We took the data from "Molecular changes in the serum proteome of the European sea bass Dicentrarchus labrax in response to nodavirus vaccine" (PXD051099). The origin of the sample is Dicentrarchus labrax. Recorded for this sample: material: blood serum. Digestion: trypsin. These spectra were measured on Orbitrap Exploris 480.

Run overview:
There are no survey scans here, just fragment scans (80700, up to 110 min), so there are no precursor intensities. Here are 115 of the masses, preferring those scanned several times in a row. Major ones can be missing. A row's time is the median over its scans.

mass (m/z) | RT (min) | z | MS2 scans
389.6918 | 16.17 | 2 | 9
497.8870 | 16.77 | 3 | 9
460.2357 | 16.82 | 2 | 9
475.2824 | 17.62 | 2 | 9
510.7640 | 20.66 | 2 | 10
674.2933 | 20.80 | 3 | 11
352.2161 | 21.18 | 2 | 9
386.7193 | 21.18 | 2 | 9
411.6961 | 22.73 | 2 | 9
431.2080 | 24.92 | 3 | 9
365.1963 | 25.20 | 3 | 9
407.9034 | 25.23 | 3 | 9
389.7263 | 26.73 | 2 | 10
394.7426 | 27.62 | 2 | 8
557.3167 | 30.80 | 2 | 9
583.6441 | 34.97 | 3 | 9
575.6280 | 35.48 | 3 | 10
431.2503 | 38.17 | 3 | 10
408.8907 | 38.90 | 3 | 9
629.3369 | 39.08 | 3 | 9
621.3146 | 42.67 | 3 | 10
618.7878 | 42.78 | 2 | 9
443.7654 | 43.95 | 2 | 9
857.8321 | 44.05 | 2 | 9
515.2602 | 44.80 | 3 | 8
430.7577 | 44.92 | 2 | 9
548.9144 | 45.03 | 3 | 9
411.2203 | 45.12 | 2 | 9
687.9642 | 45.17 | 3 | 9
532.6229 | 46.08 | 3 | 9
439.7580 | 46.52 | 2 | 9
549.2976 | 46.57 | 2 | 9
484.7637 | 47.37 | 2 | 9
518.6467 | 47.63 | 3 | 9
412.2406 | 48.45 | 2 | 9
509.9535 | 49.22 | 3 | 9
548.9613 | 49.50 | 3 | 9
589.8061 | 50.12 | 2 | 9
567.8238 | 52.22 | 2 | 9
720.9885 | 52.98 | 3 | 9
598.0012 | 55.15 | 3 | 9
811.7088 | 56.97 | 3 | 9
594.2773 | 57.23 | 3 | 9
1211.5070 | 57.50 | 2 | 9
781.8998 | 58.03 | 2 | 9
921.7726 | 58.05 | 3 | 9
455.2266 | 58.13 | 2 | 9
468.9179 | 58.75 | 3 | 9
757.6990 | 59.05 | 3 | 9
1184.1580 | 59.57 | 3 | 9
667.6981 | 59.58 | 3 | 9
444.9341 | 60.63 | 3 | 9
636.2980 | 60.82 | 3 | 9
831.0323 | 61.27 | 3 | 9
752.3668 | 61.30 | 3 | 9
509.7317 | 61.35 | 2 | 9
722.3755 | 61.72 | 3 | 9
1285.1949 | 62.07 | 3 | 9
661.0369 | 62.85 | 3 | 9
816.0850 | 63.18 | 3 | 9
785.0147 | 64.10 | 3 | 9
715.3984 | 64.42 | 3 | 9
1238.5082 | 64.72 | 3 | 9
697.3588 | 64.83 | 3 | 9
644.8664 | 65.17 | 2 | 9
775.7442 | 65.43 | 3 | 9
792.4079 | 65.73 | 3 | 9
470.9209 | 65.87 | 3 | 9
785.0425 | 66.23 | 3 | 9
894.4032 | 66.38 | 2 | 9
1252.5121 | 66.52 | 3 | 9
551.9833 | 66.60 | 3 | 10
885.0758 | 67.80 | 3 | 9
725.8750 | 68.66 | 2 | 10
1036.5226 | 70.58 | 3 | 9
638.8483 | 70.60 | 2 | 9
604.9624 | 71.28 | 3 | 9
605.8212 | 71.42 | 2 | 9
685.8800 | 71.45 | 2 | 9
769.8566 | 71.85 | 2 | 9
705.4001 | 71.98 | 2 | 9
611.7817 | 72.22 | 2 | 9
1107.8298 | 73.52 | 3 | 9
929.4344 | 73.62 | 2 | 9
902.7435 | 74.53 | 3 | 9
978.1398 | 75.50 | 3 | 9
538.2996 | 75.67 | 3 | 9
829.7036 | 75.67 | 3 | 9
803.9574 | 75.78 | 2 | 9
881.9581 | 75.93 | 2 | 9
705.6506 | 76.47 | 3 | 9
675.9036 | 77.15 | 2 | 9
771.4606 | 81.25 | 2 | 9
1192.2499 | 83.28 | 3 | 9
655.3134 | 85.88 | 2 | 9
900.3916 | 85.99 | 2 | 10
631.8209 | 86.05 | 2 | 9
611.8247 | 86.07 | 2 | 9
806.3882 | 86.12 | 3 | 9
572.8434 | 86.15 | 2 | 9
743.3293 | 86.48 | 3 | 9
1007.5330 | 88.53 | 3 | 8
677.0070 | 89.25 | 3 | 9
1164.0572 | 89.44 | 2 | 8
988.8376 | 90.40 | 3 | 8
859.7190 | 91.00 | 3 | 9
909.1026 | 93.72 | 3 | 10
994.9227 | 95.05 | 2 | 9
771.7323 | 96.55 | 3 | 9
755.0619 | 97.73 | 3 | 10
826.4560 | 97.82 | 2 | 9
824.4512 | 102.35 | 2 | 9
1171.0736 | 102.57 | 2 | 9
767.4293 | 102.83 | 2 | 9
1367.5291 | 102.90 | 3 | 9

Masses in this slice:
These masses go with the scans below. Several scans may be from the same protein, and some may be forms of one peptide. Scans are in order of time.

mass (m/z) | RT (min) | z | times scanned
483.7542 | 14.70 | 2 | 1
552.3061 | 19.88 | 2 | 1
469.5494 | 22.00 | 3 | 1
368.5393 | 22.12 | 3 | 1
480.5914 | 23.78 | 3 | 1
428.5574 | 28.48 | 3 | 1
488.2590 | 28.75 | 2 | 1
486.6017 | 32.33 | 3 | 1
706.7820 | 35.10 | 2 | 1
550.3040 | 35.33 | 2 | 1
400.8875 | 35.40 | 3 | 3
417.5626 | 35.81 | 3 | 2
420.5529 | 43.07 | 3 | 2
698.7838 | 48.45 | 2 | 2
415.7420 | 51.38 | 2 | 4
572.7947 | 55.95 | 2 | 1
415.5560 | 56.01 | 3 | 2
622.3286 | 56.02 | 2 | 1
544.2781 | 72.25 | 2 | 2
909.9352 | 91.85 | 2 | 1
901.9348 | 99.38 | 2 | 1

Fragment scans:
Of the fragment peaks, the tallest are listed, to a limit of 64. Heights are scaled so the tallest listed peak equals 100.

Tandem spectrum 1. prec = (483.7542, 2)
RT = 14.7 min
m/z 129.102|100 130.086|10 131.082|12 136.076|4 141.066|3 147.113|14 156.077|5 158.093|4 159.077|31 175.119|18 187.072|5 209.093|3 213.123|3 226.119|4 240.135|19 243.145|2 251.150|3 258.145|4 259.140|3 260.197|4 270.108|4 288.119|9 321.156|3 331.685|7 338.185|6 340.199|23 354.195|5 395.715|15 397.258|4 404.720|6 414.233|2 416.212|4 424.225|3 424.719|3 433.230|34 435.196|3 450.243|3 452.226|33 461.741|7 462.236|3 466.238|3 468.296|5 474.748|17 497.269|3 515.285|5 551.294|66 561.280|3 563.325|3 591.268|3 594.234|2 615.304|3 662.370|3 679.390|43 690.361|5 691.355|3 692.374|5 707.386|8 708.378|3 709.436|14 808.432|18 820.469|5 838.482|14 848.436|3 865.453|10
Matched peaks: a2 at 131.082, imm(Y) at 136.076, b2-H2O at 141.066, y1-NH3 at 158.093, b2 at 159.077, y1 at 175.119, int. GE at 187.072, b5++ at 258.145, b3-H2O at 270.108, b3 at 288.119, y2-NH3 at 321.156, y5-NH3++ at 331.685, y2 at 338.185, y5++ at 340.199, y6-H2O++ at 395.715, y6++ at 404.720, int. GEKV at 414.233, b4 at 416.212, y7-H2O++ at 424.225, y7-NH3++ at 424.719, y7++ at 433.230, y3-NH3 at 435.196, y3 at 452.226, prec-H2O++ at 474.748, b5-H2O at 497.269, b5 at 515.285, y4 at 551.294, y5-NH3 at 662.370, y5 at 679.390, y6 at 808.432, y7 at 865.453
Putative peptide: TGEKVNYR
How sure: 99%
Alternatives: none close
Another precursor seems to contribute: KEALQHIK/2 at m/z 483.79, with y1 at 147.113, y2 at 260.197, y3 at 397.258, b6 at 707.386, y6 at 709.436, b7 at 820.469, y7 at 838.482

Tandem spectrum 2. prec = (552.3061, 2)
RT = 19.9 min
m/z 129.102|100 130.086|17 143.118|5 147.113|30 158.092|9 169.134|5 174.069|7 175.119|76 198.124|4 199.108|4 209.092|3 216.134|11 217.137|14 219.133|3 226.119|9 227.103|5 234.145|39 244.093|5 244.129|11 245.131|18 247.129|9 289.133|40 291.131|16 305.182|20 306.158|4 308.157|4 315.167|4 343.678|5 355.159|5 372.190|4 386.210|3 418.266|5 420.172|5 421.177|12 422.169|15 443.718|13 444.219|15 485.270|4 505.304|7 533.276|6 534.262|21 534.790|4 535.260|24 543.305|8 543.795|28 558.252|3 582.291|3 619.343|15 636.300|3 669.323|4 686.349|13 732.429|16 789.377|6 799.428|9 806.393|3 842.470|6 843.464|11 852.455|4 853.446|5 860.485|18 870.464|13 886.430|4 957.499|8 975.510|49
Matched peaks: y1-H2O at 129.102, y1-NH3 at 130.086, y1 at 147.113, a2 at 216.134, b2-H2O at 226.119, b2-NH3 at 227.103, y2 at 234.145, int. DQ at 244.093, b2 at 244.129, y3 at 305.182, int. LNS at 315.167, b6++ at 343.678, b3-NH3 at 355.159, b3 at 372.190, y4 at 418.266, b4 at 485.270, y5 at 505.304, prec-H2O++ at 543.305, prec-NH3++ at 543.795, b5-NH3 at 582.291, y6 at 619.343, b6-NH3 at 669.323, b6 at 686.349, y7 at 732.429, b7 at 799.428, y8-H2O at 842.470, y8-NH3 at 843.464, b8-H2O at 852.455, b8-NH3 at 853.446, y8 at 860.485, b8 at 870.464, b9 at 957.499, y9 at 975.510
Putative peptide: KDQLNSLASK
How sure: 99%
Alternatives: none close

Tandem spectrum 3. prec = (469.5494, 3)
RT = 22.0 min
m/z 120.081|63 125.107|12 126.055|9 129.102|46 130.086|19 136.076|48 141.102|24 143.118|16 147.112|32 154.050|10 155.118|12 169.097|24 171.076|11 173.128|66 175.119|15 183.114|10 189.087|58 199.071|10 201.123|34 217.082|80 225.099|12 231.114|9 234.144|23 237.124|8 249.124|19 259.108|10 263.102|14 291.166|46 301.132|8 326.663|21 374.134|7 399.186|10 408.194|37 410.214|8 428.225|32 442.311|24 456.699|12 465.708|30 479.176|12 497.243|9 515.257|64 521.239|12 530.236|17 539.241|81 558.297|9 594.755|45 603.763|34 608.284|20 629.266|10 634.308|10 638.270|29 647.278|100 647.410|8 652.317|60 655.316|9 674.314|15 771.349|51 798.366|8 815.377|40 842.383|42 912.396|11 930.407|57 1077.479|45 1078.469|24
Matched peaks: imm(F) at 120.081, y1-H2O at 129.102, y1-NH3 at 130.086, imm(Y) at 136.076, y1 at 147.112, a2 at 173.128, b2-H2O at 183.114, int. SE-CO at 189.087, int. SE-H2O at 199.071, b2 at 201.123, int. SE at 217.082, int. HS at 225.099, y2 at 234.144, y5-H2O++ at 249.124, int. FD at 263.102, y3 at 291.166, int. YH at 301.132, y6++ at 326.663, y7-H2O++ at 399.186, y7++ at 408.194, y4-H2O at 410.214, y4 at 428.225, y8-H2O++ at 456.699, y8++ at 465.708, int. SEFD at 479.176, y5-H2O at 497.243, y5 at 515.257, y9-H2O++ at 530.236, y9++ at 539.241, y10-H2O++ at 594.755, y10++ at 603.763, y6-H2O at 634.308, y11-H2O++ at 638.270, y11++ at 647.278, y6 at 652.317, y7 at 815.377, y8-H2O at 912.396, y8 at 930.407, y9 at 1077.479
Putative peptide: LSEFDYHSHGSK
How sure: 99%
Alternatives: none close

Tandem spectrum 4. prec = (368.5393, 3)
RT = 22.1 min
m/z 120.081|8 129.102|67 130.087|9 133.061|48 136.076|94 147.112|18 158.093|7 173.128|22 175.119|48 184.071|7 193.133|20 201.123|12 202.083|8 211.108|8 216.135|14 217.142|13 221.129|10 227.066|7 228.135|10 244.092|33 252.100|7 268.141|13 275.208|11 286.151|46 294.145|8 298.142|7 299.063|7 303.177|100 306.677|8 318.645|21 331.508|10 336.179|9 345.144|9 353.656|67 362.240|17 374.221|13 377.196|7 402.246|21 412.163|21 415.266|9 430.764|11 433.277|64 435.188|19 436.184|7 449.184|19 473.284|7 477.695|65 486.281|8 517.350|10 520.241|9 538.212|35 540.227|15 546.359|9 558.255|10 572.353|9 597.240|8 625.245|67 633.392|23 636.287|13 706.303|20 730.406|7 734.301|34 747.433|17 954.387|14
Matched peaks: y1-H2O at 129.102, y1-NH3 at 130.087, y1 at 147.112, y4++ at 217.142, b2-NH3 at 227.066, b2 at 244.092, y2 at 275.208, y3 at 362.240, y7++ at 374.221, y4-H2O at 415.266, y8++ at 430.764, y4 at 433.277, y9-NH3++ at 486.281, y5 at 546.359, b5 at 558.255, y6 at 633.392, y7-NH3 at 730.406, y7 at 747.433
Putative peptide: DQLNSLASKK
How sure: 99%
Alternatives: none close

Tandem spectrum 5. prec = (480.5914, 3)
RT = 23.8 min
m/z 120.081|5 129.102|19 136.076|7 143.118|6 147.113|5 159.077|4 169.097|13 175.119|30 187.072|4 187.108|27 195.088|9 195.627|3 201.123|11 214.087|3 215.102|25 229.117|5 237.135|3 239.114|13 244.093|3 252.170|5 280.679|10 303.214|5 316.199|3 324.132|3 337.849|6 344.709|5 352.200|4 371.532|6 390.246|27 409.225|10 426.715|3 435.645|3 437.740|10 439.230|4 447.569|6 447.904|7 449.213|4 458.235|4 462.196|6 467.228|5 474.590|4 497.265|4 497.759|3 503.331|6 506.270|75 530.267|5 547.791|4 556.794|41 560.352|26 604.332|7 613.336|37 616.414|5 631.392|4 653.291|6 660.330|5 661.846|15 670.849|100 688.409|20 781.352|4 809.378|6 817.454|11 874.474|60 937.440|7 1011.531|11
Matched peaks: int. GE-CO at 159.077, y1 at 175.119, int. GE at 187.072, a2 at 187.108, int. HG at 195.088, y3++ at 195.627, int. LS at 201.123, b2 at 215.102, int. DL at 229.117, int. TH at 239.114, int. GEG at 244.093, y4++ at 252.170, y5++ at 280.679, y2 at 303.214, y6++ at 316.199, int. HGE at 324.132, y7++ at 344.709, int. LTH at 352.200, y11+++ at 371.532, y3 at 390.246, y8++ at 409.225, y9++ at 437.740, y13+++ at 447.569, y13+++ isotope at 447.904, int. DLTH at 467.228, prec-H2O+++ at 474.590, y10-H2O++ at 497.265, y10-NH3++ at 497.759, y4 at 503.331, y10++ at 506.270, y11-H2O++ at 547.791, y11++ at 556.794, y5 at 560.352, y12-H2O++ at 604.332, y12++ at 613.336, y6 at 631.392, y13-H2O++ at 661.846, y13++ at 670.849, y7 at 688.409, b8 at 809.378, y8 at 817.454, y9 at 874.474, b10 at 937.440, y10 at 1011.531
Putative peptide: VDLTHGEGAGLSKR
How sure: 99%
Alternatives: none close

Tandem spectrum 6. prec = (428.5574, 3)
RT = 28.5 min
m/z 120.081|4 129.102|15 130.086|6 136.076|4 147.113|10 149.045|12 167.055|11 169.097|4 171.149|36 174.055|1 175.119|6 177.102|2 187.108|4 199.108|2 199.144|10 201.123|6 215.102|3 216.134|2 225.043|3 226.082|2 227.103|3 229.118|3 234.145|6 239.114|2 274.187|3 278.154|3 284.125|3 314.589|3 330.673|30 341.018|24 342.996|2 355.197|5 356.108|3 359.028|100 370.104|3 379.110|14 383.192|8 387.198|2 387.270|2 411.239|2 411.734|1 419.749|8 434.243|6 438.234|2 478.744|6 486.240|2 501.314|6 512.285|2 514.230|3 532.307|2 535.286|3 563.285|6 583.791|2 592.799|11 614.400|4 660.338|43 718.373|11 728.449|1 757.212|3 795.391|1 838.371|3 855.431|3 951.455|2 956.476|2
Against scan 5, this peptide measures about 156.10 Da lighter. The peaks in common include that scan's b2. Shifted by that mass: that scan's y2 to 147.113 (y1 here), y3 to 234.145 (y2 here), y7 to 532.307 (y6 here), y9 to 718.373 (y8 here), y10 to 855.431 (y9 here).
Matched peaks: y1-H2O at 129.102, y1-NH3 at 130.086, y1 at 147.113, a2 at 187.108, b2 at 215.102, y2-H2O at 216.134, y2 at 234.145, y10++ at 478.744, y6 at 532.307, y11++ at 535.286, y12-H2O++ at 583.791, y12++ at 592.799, y8 at 718.373, y9 at 855.431, y10 at 956.476
Putative peptide: VDLTHGEGAGLSK
How sure: 90%
Alternatives: none close

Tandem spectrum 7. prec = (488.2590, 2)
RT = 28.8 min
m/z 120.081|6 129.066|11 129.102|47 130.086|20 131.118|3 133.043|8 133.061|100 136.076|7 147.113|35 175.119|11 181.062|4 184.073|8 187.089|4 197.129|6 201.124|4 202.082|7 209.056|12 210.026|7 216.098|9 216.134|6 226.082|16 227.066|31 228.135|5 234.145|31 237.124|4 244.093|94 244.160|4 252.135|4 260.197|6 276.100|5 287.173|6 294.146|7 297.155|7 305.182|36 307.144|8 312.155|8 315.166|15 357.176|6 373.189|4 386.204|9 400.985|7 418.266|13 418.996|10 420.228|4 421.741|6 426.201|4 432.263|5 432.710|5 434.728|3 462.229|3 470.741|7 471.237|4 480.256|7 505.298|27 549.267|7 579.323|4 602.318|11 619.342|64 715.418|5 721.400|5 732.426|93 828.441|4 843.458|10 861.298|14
Relative to scan 4, this peptide measures about 128.09 Da lighter. Recurring here: scan 4's b2 and y1. Shifted by that mass: scan 4's y3 to 234.145 (y2 here), y4 to 305.182 (y3 here), y5 to 418.266 (y4 here), y6 to 505.298 (y5 here), y7 to 619.342 (y6 here).
Matched peaks: y1-H2O at 129.102, y1-NH3 at 130.086, y1 at 147.113, int. NS-H2O at 184.073, y4-NH3++ at 201.124, int. NS at 202.082, a2 at 216.098, y2-H2O at 216.134, b2-H2O at 226.082, b2-NH3 at 227.066, int. LN at 228.135, y2 at 234.145, b2 at 244.093, y3-H2O at 287.173, int. LNS-H2O at 297.155, y3 at 305.182, int. LNS at 315.166, b3 at 357.176, int. NSLA at 386.204, y4 at 418.266, y8-H2O++ at 421.741, y5 at 505.298, y6-NH3 at 602.318, y6 at 619.342, y7 at 732.426, y8-NH3 at 843.458
Putative peptide: DQLNSLASK
How sure: 99%
Alternatives: none close

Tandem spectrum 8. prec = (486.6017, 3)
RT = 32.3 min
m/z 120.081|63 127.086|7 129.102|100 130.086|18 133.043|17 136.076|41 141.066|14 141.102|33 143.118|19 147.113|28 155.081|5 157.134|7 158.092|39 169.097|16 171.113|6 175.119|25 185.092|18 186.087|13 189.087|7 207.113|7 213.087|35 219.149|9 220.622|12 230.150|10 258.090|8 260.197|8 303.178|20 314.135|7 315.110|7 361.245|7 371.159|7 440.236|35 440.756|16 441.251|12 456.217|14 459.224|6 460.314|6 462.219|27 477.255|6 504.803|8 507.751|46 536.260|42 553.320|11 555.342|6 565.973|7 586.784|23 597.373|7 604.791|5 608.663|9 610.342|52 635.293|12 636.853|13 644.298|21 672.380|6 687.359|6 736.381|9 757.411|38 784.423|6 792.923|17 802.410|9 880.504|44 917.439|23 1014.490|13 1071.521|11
Matched peaks: y1-H2O at 129.102, y1-NH3 at 130.086, imm(Y) at 136.076, y1 at 147.113, a2 at 158.092, b2 at 186.087, y2 at 260.197, y3 at 361.245, y7++ at 440.756, y4 at 460.314, y8++ at 504.803, y5 at 597.373, y10++ at 636.853, y11++ at 672.380, y7 at 880.504
Putative peptide: NAYTKPWHVTLK
How sure: 99%
Alternatives: none close

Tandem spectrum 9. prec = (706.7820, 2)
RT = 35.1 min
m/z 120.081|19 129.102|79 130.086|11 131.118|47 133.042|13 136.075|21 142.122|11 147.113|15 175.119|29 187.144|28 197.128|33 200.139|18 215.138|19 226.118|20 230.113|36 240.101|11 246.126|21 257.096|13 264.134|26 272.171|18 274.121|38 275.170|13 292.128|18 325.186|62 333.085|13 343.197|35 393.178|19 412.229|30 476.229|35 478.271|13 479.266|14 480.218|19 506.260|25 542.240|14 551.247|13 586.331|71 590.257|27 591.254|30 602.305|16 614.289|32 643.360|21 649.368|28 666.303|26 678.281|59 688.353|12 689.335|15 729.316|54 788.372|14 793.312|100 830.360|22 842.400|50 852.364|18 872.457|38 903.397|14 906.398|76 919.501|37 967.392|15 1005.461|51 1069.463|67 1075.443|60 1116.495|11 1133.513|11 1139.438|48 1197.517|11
Matched peaks: imm(C(cam)) at 133.042, y1 at 175.119, a2 at 246.126, b2 at 274.121, y4 at 480.218, y5-CH4SO at 602.305, y5 at 666.303, y7 at 852.364, y8-CH4SO at 903.397, y8 at 967.392, y10-CH4SO at 1075.443, y10 at 1139.438
Putative peptide: LC[Carbamidomethyl]GDDGEWSAM[Oxidation]R
How sure: 90%
Alternatives: none close

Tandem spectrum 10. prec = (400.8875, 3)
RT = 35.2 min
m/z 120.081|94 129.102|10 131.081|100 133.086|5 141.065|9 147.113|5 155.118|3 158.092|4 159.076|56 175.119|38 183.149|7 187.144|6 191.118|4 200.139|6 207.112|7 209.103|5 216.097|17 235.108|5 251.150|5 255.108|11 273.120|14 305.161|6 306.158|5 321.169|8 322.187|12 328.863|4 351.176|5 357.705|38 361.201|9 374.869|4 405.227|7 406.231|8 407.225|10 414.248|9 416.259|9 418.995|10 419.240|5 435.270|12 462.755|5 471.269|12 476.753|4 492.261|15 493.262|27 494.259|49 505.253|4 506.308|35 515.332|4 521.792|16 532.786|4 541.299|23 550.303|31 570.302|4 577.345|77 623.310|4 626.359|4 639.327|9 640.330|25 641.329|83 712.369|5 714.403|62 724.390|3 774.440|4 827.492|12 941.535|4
Matched peaks: imm(F) at 120.081, a2 at 131.081, b2-H2O at 141.065, y1-NH3 at 158.092, b2 at 159.076, y1 at 175.119, int. HA at 209.103, int. TN at 216.097, int. LH at 251.150, int. GTN-H2O at 255.108, int. GTN at 273.120, y2-NH3 at 305.161, y2 at 322.187, y6++ at 357.705, y7++ at 414.248, y3 at 435.270, y8-NH3++ at 462.755, y8++ at 471.269, b10-NH3++ at 505.253, y4 at 506.308, y9++ at 521.792, y10-H2O++ at 541.299, y10++ at 550.303, y5 at 577.345, y6 at 714.403, y7 at 827.492, y8 at 941.535
Putative peptide: TGTNLHAALFR
How sure: 99%
Alternatives: none close

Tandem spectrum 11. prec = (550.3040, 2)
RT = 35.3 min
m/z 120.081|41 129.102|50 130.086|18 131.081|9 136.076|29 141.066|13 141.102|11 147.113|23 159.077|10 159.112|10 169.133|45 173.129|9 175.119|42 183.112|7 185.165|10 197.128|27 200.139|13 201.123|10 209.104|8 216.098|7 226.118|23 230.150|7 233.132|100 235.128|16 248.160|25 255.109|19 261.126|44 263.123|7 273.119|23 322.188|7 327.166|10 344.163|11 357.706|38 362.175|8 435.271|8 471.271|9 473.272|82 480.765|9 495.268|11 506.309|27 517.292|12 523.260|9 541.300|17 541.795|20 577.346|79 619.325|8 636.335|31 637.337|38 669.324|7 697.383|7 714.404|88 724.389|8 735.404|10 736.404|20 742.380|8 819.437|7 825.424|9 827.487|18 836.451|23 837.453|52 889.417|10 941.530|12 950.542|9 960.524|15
Relative to scan 10, this peptide measures about 101.05 Da lighter. The peaks in common include that scan's y3, y4, y5, y6, y6++, y7, y8 and y8++.
Matched peaks: imm(F) at 120.081, a2 at 131.081, b2-H2O at 141.066, b2 at 159.077, y1 at 175.119, b3-H2O at 255.109, b3 at 273.119, y2 at 322.188, y6++ at 357.706, y3 at 435.271, y8++ at 471.271, a5 at 495.268, y4 at 506.309, b5 at 523.260, prec-H2O++ at 541.300, prec-NH3++ at 541.795, y5 at 577.346, y6-NH3 at 697.383, y6 at 714.404, y7 at 827.487, y8 at 941.530
Putative peptide: GTNLHAALFR
How sure: 99%
Alternatives: none close

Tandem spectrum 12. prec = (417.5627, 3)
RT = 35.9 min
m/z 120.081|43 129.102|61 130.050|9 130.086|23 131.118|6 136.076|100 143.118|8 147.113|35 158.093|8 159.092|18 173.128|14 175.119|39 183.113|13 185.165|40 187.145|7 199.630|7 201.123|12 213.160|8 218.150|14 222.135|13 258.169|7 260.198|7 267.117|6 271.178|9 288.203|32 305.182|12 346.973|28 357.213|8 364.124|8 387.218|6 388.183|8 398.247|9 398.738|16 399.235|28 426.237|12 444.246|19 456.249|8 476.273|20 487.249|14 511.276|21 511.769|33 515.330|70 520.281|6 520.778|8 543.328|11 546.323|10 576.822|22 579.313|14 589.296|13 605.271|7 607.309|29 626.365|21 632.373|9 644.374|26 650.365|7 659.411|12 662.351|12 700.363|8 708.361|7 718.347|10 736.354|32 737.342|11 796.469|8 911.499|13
Matched peaks: imm(Y) at 136.076, y1-NH3 at 158.093, y1 at 175.119, y4++ at 258.169, y2-NH3 at 271.178, y2 at 288.203, b3 at 357.213, y3-NH3 at 399.235, b4-H2O at 426.237, b4 at 444.246, y4 at 515.330, a5 at 579.313, b5-H2O at 589.296, b5 at 607.309, y5-H2O at 626.365, y5 at 644.374, a6 at 708.361, b6-H2O at 718.347, b6 at 736.354
Putative peptide: KLDSYEVQLR
How sure: 99%
Alternatives: none close
Another precursor seems to contribute: VLQDHLQLSAK/3 at m/z 417.91, with y1 at 147.113, b2 at 213.160, y2 at 218.150, y3 at 305.182, b4 at 456.249, y5 at 546.323, y6 at 659.411, y7 at 796.469, y8 at 911.499

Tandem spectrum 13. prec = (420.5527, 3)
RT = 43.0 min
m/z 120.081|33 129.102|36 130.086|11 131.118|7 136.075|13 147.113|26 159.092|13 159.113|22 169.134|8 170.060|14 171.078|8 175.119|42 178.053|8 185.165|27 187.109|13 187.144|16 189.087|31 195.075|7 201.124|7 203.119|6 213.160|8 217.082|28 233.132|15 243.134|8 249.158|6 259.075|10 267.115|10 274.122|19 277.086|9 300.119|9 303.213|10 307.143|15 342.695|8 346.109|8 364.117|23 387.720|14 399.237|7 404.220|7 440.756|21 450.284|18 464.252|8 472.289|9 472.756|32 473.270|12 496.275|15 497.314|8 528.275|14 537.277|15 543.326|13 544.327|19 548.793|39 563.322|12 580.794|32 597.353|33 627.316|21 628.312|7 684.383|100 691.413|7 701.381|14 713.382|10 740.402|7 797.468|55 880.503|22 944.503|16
Matched peaks: imm(F) at 120.081, a2 at 159.113, y1 at 175.119, b2 at 187.109, y2 at 303.213, y5++ at 342.695, int. SEM[Oxidation]-H2O at 346.109, int. SEM[Oxidation] at 364.117, y6++ at 399.237, y7-CH4SO++ at 440.756, y3 at 450.284, y7++ at 472.756, y8-H2O++ at 528.275, y8++ at 537.277, y9-CH4SO++ at 548.793, y9++ at 580.794, y4 at 597.353, y5 at 684.383, y6 at 797.468, y7-CH4SO at 880.503, y7 at 944.503
Putative peptide: VSEM[Oxidation]ISFFKR
How sure: 99%
Alternatives: none close

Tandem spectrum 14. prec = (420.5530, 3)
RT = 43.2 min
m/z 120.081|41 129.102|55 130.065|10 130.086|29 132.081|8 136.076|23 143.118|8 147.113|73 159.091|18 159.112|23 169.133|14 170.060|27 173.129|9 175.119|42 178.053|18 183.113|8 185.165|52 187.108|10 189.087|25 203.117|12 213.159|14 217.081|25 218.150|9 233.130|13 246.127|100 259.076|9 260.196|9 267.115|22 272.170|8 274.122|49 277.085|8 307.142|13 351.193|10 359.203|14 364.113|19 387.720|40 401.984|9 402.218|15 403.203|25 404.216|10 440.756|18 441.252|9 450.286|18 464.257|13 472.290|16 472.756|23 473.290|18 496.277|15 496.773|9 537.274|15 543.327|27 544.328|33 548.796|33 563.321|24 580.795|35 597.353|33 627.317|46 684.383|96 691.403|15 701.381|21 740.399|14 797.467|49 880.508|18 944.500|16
The same precursor as scan 13 and at about the same time. The peaks in common include that scan's y3, y4, y5, y6, y7, y7++, y8++ and y9++.
Matched peaks: imm(F) at 120.081, a2 at 159.112, y1 at 175.119, b2 at 187.108, y7-CH4SO++ at 440.756, y3 at 450.286, y7++ at 472.756, y8++ at 537.274, y9-CH4SO++ at 548.796, y9++ at 580.795, y4 at 597.353, y5 at 684.383, y6 at 797.467, y7-CH4SO at 880.508, y7 at 944.500
Putative peptide: VSEM[Oxidation]ISFFKR
How sure: 99%
Alternatives: none close

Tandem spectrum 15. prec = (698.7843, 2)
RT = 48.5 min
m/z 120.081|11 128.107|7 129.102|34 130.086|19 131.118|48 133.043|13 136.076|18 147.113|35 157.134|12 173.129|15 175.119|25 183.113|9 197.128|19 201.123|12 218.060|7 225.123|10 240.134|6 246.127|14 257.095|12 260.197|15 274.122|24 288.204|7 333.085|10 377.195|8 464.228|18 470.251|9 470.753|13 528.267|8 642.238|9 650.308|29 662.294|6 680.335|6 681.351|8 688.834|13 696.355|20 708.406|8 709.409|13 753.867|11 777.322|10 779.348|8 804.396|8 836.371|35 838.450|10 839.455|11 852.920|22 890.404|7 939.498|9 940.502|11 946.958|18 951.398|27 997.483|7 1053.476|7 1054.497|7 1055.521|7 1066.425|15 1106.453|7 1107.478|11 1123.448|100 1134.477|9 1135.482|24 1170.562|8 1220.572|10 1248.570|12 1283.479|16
Relative to scan 9, the neutral mass is about 16.00 Da lighter. The peaks in common include that scan's b2 and y1. Shifted by that mass: that scan's y4 to 464.228, y5 to 650.308, y7 to 836.371, y8 to 951.398, y10 to 1123.448.
Matched peaks: imm(C(cam)) at 133.043, y1 at 175.119, a2 at 246.127, b2 at 274.122, int. C[Carbamidomethyl]GD at 333.085, y3 at 377.195, y4 at 464.228, y11++ at 642.238, y5 at 650.308, y6 at 779.348, y7 at 836.371, y8 at 951.398, y9 at 1066.425, y10 at 1123.448, y11 at 1283.479
Putative peptide: LC[Carbamidomethyl]GDDGEWSAMR
How sure: 99%
Alternatives: none close

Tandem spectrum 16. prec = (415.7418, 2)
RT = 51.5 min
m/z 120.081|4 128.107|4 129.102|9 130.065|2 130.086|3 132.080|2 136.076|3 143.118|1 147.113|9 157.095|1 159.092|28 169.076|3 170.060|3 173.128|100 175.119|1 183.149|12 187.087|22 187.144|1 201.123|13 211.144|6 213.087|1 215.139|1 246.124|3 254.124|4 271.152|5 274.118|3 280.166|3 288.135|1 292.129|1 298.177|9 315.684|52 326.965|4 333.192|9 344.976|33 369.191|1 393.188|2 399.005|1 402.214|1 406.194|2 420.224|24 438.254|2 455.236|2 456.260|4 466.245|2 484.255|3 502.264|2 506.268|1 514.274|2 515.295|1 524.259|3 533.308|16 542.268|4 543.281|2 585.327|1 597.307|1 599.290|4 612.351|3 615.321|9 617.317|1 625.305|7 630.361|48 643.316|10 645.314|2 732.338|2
Matched peaks: y1-H2O at 129.102, y1-NH3 at 130.086, y1 at 147.113, imm(W) at 159.092, a2 at 173.128, int. IP-CO at 183.149, b2 at 201.123, int. IP at 211.144, int. SW-CO at 246.124, int. SW at 274.118, b3-H2O at 280.166, b3 at 298.177, y5++ at 315.684, y2 at 333.192, y3-H2O at 402.214, y3 at 420.224, int. PLSW at 484.255, y4-H2O at 515.295, y4 at 533.308, y5-H2O at 612.351, y5 at 630.361
Putative peptide: SIPLSWK
How sure: 80%
Alternatives: anything else 20%

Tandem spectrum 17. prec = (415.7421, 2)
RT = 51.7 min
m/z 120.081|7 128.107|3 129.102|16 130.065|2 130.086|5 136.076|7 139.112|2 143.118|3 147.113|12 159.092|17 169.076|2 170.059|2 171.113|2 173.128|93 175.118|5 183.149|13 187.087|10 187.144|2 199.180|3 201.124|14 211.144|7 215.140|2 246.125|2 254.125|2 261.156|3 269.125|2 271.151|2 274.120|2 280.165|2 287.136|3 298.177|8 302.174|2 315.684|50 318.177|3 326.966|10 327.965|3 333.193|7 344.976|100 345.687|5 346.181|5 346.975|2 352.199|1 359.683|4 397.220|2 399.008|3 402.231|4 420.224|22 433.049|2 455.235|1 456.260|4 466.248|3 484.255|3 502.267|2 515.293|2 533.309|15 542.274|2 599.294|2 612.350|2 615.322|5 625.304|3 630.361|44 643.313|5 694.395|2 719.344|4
Matched peaks: y1-H2O at 129.102, y1-NH3 at 130.086, y1 at 147.113, imm(W) at 159.092, a2 at 173.128, int. IP-CO at 183.149, b2 at 201.124, int. IP at 211.144, int. SW-CO at 246.125, int. SW at 274.120, b3-H2O at 280.165, b3 at 298.177, y5++ at 315.684, y2 at 333.193, y3 at 420.224, int. PLSW at 484.255, y4-H2O at 515.293, y4 at 533.309, y5-H2O at 612.350, y5 at 630.361
Putative peptide: SIPLSWK
How sure: 75%
Alternatives: anything else 25%

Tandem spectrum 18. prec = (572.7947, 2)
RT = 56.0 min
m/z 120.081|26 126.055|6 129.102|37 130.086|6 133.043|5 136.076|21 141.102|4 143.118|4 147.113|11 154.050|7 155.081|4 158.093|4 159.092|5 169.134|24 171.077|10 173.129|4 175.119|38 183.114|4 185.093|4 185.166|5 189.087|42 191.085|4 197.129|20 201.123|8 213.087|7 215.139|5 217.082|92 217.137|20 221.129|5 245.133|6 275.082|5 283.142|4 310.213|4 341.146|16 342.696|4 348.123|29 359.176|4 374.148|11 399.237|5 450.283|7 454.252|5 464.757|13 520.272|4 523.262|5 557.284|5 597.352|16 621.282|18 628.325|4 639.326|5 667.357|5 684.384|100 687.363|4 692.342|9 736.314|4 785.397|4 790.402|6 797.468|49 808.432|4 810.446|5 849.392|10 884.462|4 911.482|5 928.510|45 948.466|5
Compared with scan 13, the neutral mass is about 115.06 Da lighter. The peaks in common include scan 13's y1, y3, y4, y5, y5++, y6 and y6++.
Matched peaks: imm(F) at 120.081, y1-NH3 at 158.093, int. IS-CO at 173.129, y1 at 175.119, int. IS-H2O at 183.114, a2 at 189.087, int. IS at 201.123, b2 at 217.082, int. MI-CO at 217.137, int. MI at 245.133, y5++ at 342.696, b3 at 348.123, y6++ at 399.237, y3 at 450.283, y7++ at 464.757, y8-H2O++ at 520.272, y4 at 597.352, y5-NH3 at 667.357, y5 at 684.384, y6 at 797.468, y7-NH3 at 911.482, y7 at 928.510
Putative peptide: SEMISFFKR
How sure: 99%
Alternatives: none close

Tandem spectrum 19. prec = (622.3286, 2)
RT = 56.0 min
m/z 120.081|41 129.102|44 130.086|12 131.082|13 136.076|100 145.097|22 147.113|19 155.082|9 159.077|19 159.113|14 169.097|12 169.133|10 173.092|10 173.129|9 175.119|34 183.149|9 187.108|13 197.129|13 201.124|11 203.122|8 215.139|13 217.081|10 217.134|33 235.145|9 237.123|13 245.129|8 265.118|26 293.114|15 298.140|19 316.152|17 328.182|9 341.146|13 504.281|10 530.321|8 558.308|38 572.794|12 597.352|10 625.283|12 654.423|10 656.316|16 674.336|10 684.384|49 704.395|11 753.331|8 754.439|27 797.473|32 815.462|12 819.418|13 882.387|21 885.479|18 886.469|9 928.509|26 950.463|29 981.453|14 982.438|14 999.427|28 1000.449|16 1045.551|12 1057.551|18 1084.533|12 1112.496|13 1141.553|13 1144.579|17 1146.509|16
Relative to scan 13, this peptide measures about 15.99 Da lighter. Recurring here: that scan's b2, y1, y4, y5 and y6. Shifted by that mass, divided by the ion's charge: scan 13's y7 to 928.509, y9++ to 572.794.
Matched peaks: imm(F) at 120.081, a2 at 159.113, b2-H2O at 169.097, y1 at 175.119, b2 at 187.108, b3-H2O at 298.140, b3 at 316.152, y9++ at 572.794, y4 at 597.352, y5 at 684.384, y6 at 797.473, y7 at 928.509, y8 at 1057.551, y9 at 1144.579
Putative peptide: VSEMISFFKR
How sure: 99%
Alternatives: none close

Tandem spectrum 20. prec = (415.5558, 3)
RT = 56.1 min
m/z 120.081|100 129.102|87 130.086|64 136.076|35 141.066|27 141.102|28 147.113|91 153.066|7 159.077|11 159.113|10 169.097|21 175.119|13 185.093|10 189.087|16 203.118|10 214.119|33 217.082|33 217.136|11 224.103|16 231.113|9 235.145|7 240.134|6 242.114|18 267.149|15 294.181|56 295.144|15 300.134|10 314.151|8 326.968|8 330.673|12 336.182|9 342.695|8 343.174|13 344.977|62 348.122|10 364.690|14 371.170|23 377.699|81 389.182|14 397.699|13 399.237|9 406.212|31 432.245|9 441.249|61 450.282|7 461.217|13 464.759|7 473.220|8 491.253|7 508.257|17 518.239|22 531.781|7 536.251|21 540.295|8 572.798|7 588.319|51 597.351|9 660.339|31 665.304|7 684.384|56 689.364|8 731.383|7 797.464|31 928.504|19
Matched peaks: imm(F) at 120.081, a2 at 159.113, b2-H2O at 169.097, y1 at 175.119, y5++ at 342.695, y6++ at 399.237, y3 at 450.282, y7++ at 464.759, y9++ at 572.798, y4 at 597.351, y5 at 684.384, y6 at 797.464, y7 at 928.504
Putative peptide: VSEMISFFKR at M+1
How sure: 99%
Alternatives: none close

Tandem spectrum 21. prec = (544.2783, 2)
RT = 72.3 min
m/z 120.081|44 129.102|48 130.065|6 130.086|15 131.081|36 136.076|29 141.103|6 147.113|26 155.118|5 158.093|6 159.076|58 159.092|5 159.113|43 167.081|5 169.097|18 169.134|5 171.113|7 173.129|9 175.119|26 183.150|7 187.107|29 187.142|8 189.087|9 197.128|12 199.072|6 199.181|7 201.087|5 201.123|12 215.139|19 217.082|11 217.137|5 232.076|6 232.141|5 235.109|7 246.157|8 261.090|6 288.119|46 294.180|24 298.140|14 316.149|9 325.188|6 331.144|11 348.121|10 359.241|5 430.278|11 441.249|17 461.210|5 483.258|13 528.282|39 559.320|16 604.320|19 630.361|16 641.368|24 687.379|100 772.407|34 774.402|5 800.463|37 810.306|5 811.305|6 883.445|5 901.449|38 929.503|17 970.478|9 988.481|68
Relative to scan 19, this peptide measures about 156.10 Da lighter. Shared peaks include that scan's b2 and b3. Moved by the same mass: that scan's y4 to 441.249 (y3 here), y5 to 528.282 (y4 here), y6 to 641.368 (y5 here), y7 to 772.407 (y6 here), y8 to 901.449 (y7 here).
Matched peaks: imm(F) at 120.081, y1-H2O at 129.102, y1-NH3 at 130.086, y1 at 147.113, a2 at 159.113, b2-H2O at 169.097, b2 at 187.107, y2 at 294.180, b3-H2O at 298.140, b3 at 316.149, int. SEM at 348.121, y3 at 441.249, int. SEMI at 461.210, y4 at 528.282, y5 at 641.368, y6 at 772.407, y7-H2O at 883.445, y7 at 901.449, y8-H2O at 970.478, y8 at 988.481
Putative peptide: VSEMISFFK
How sure: 99%
Alternatives: none close
Another precursor seems to contribute: SAEIGAEALAR/2 at m/z 544.29, with b2 at 159.076, y1 at 175.119, y2 at 246.157, b3 at 288.119, y3 at 359.241, y4 at 430.278, y5 at 559.320, y6 at 630.361, y7 at 687.379, y8 at 800.463, y9 at 929.503

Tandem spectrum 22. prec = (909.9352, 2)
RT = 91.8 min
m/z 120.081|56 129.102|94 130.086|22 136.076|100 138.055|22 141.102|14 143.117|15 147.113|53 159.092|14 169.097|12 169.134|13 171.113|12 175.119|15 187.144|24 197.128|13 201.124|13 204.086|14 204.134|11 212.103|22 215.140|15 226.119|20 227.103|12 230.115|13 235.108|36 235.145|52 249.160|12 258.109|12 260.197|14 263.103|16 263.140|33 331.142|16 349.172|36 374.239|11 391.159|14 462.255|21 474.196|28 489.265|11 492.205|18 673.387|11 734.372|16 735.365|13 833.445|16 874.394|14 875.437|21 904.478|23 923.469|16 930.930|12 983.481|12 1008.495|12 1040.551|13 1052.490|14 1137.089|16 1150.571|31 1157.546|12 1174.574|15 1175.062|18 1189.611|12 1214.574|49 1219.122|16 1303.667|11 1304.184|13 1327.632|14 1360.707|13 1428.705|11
Matched peaks: imm(F) at 120.081, y1-H2O at 129.102, y1-NH3 at 130.086, y1 at 147.113, a2 at 235.108, b2 at 263.103, y3 at 349.172, b3 at 391.159, y4 at 462.255, b4-H2O at 474.196, b4 at 492.205, y8 at 923.469, y9-H2O at 1052.490, y11-CH4SO at 1150.571, y10 at 1157.546, y11 at 1214.574, y13 at 1428.705
Putative peptide: DFQTLGSM[Oxidation]FNSIISDK
How sure: 99%
Alternatives: none close

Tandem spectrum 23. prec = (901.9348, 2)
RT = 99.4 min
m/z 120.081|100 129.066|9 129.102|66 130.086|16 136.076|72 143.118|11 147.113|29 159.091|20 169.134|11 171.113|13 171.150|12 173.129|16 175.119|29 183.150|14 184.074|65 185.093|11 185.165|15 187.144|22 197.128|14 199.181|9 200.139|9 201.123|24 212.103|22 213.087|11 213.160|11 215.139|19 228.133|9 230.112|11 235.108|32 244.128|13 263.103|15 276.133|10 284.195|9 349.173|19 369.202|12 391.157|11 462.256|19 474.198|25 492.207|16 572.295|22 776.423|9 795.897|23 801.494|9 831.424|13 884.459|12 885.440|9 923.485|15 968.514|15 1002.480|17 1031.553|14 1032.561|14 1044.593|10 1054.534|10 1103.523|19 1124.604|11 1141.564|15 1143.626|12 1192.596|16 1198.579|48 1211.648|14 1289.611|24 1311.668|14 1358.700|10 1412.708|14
Compared with scan 22, the neutral mass is about 16.00 Da lighter. The peaks in common include that scan's b2, b3, b4, y1, y3, y4 and y8. Shifted by that mass: scan 22's y10 to 1141.564, y11 to 1198.579, y13 to 1412.708.
Matched peaks: imm(F) at 120.081, y1-H2O at 129.102, y1-NH3 at 130.086, y1 at 147.113, a2 at 235.108, y2-H2O at 244.128, b2 at 263.103, y3 at 349.173, b3 at 391.157, y4 at 462.256, b4-H2O at 474.198, b4 at 492.207, y7 at 776.423, y8 at 923.485, y9 at 1054.534, y10 at 1141.564, y11 at 1198.579, y12 at 1311.668, y13 at 1412.708
Putative peptide: DFQTLGSMFNSIISDK
How sure: 99%
Alternatives: none close

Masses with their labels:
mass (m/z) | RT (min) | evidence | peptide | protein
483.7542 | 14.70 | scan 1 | TGEKVNYR | C3/C5 convertase (A0A8P4GG53)
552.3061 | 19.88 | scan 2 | KDQLNSLASK | C3/C5 convertase (A0A8P4GG53)
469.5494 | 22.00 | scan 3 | LSEFDYHSHGSK | C3/C5 convertase (A0A8P4GG53)
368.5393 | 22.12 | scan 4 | DQLNSLASKK | C3/C5 convertase (A0A8P4GG53)
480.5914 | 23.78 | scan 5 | VDLTHGEGAGLSKR | C3/C5 convertase (A0A8P4GG53)
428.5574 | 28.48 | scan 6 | VDLTHGEGAGLSK | C3/C5 convertase (A0A8P4GG53)
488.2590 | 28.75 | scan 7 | DQLNSLASK | C3/C5 convertase (A0A8P4GG53)
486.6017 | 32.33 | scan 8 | NAYTKPWHVTLK | C3/C5 convertase (A0A8P4GG53)
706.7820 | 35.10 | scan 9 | LC[Carbamidomethyl]GDDGEWSAM[Oxidation]R | C3/C5 convertase (A0A8P4GG53)
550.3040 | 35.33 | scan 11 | GTNLHAALFR | C3/C5 convertase (A0A8P4GG53)
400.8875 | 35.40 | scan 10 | TGTNLHAALFR | C3/C5 convertase (A0A8P4GG53)
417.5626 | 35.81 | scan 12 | KLDSYEVQLR | C3/C5 convertase (A0A8P4GG53)
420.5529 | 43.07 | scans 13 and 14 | VSEM[Oxidation]ISFFKR | C3/C5 convertase (A0A8P4GG53)
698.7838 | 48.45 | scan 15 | LC[Carbamidomethyl]GDDGEWSAMR | C3/C5 convertase (A0A8P4GG53)
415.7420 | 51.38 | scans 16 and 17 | SIPLSWK (uncertain) | C3/C5 convertase (A0A8P4GG53), if the peptide is right
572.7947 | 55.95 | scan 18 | SEMISFFKR | C3/C5 convertase (A0A8P4GG53)
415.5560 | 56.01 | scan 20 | VSEMISFFKR at M+1 | C3/C5 convertase (A0A8P4GG53)
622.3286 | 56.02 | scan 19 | VSEMISFFKR | C3/C5 convertase (A0A8P4GG53)
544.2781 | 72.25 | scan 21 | VSEMISFFK | C3/C5 convertase (A0A8P4GG53)
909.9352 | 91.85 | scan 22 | DFQTLGSM[Oxidation]FNSIISDK | C3/C5 convertase (A0A8P4GG53)
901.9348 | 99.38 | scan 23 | DFQTLGSMFNSIISDK | C3/C5 convertase (A0A8P4GG53)

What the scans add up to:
- Scans 1, 2, 3, 4, 5, 6, 7, 8, 9, 10, 11, 12, 13, 14, 15, 18, 19, 20, 21, 22 and 23: 16 peptides of C3/C5 convertase (si:ch1073-280e3.1, A0A8P4GG53). These scans cover residues 80-91, 188-195, 305-314, 346-378, 445-455, 466-481, 503-514 and 549-562 of its 782 residues. Scans 16 and 17 may belong here too.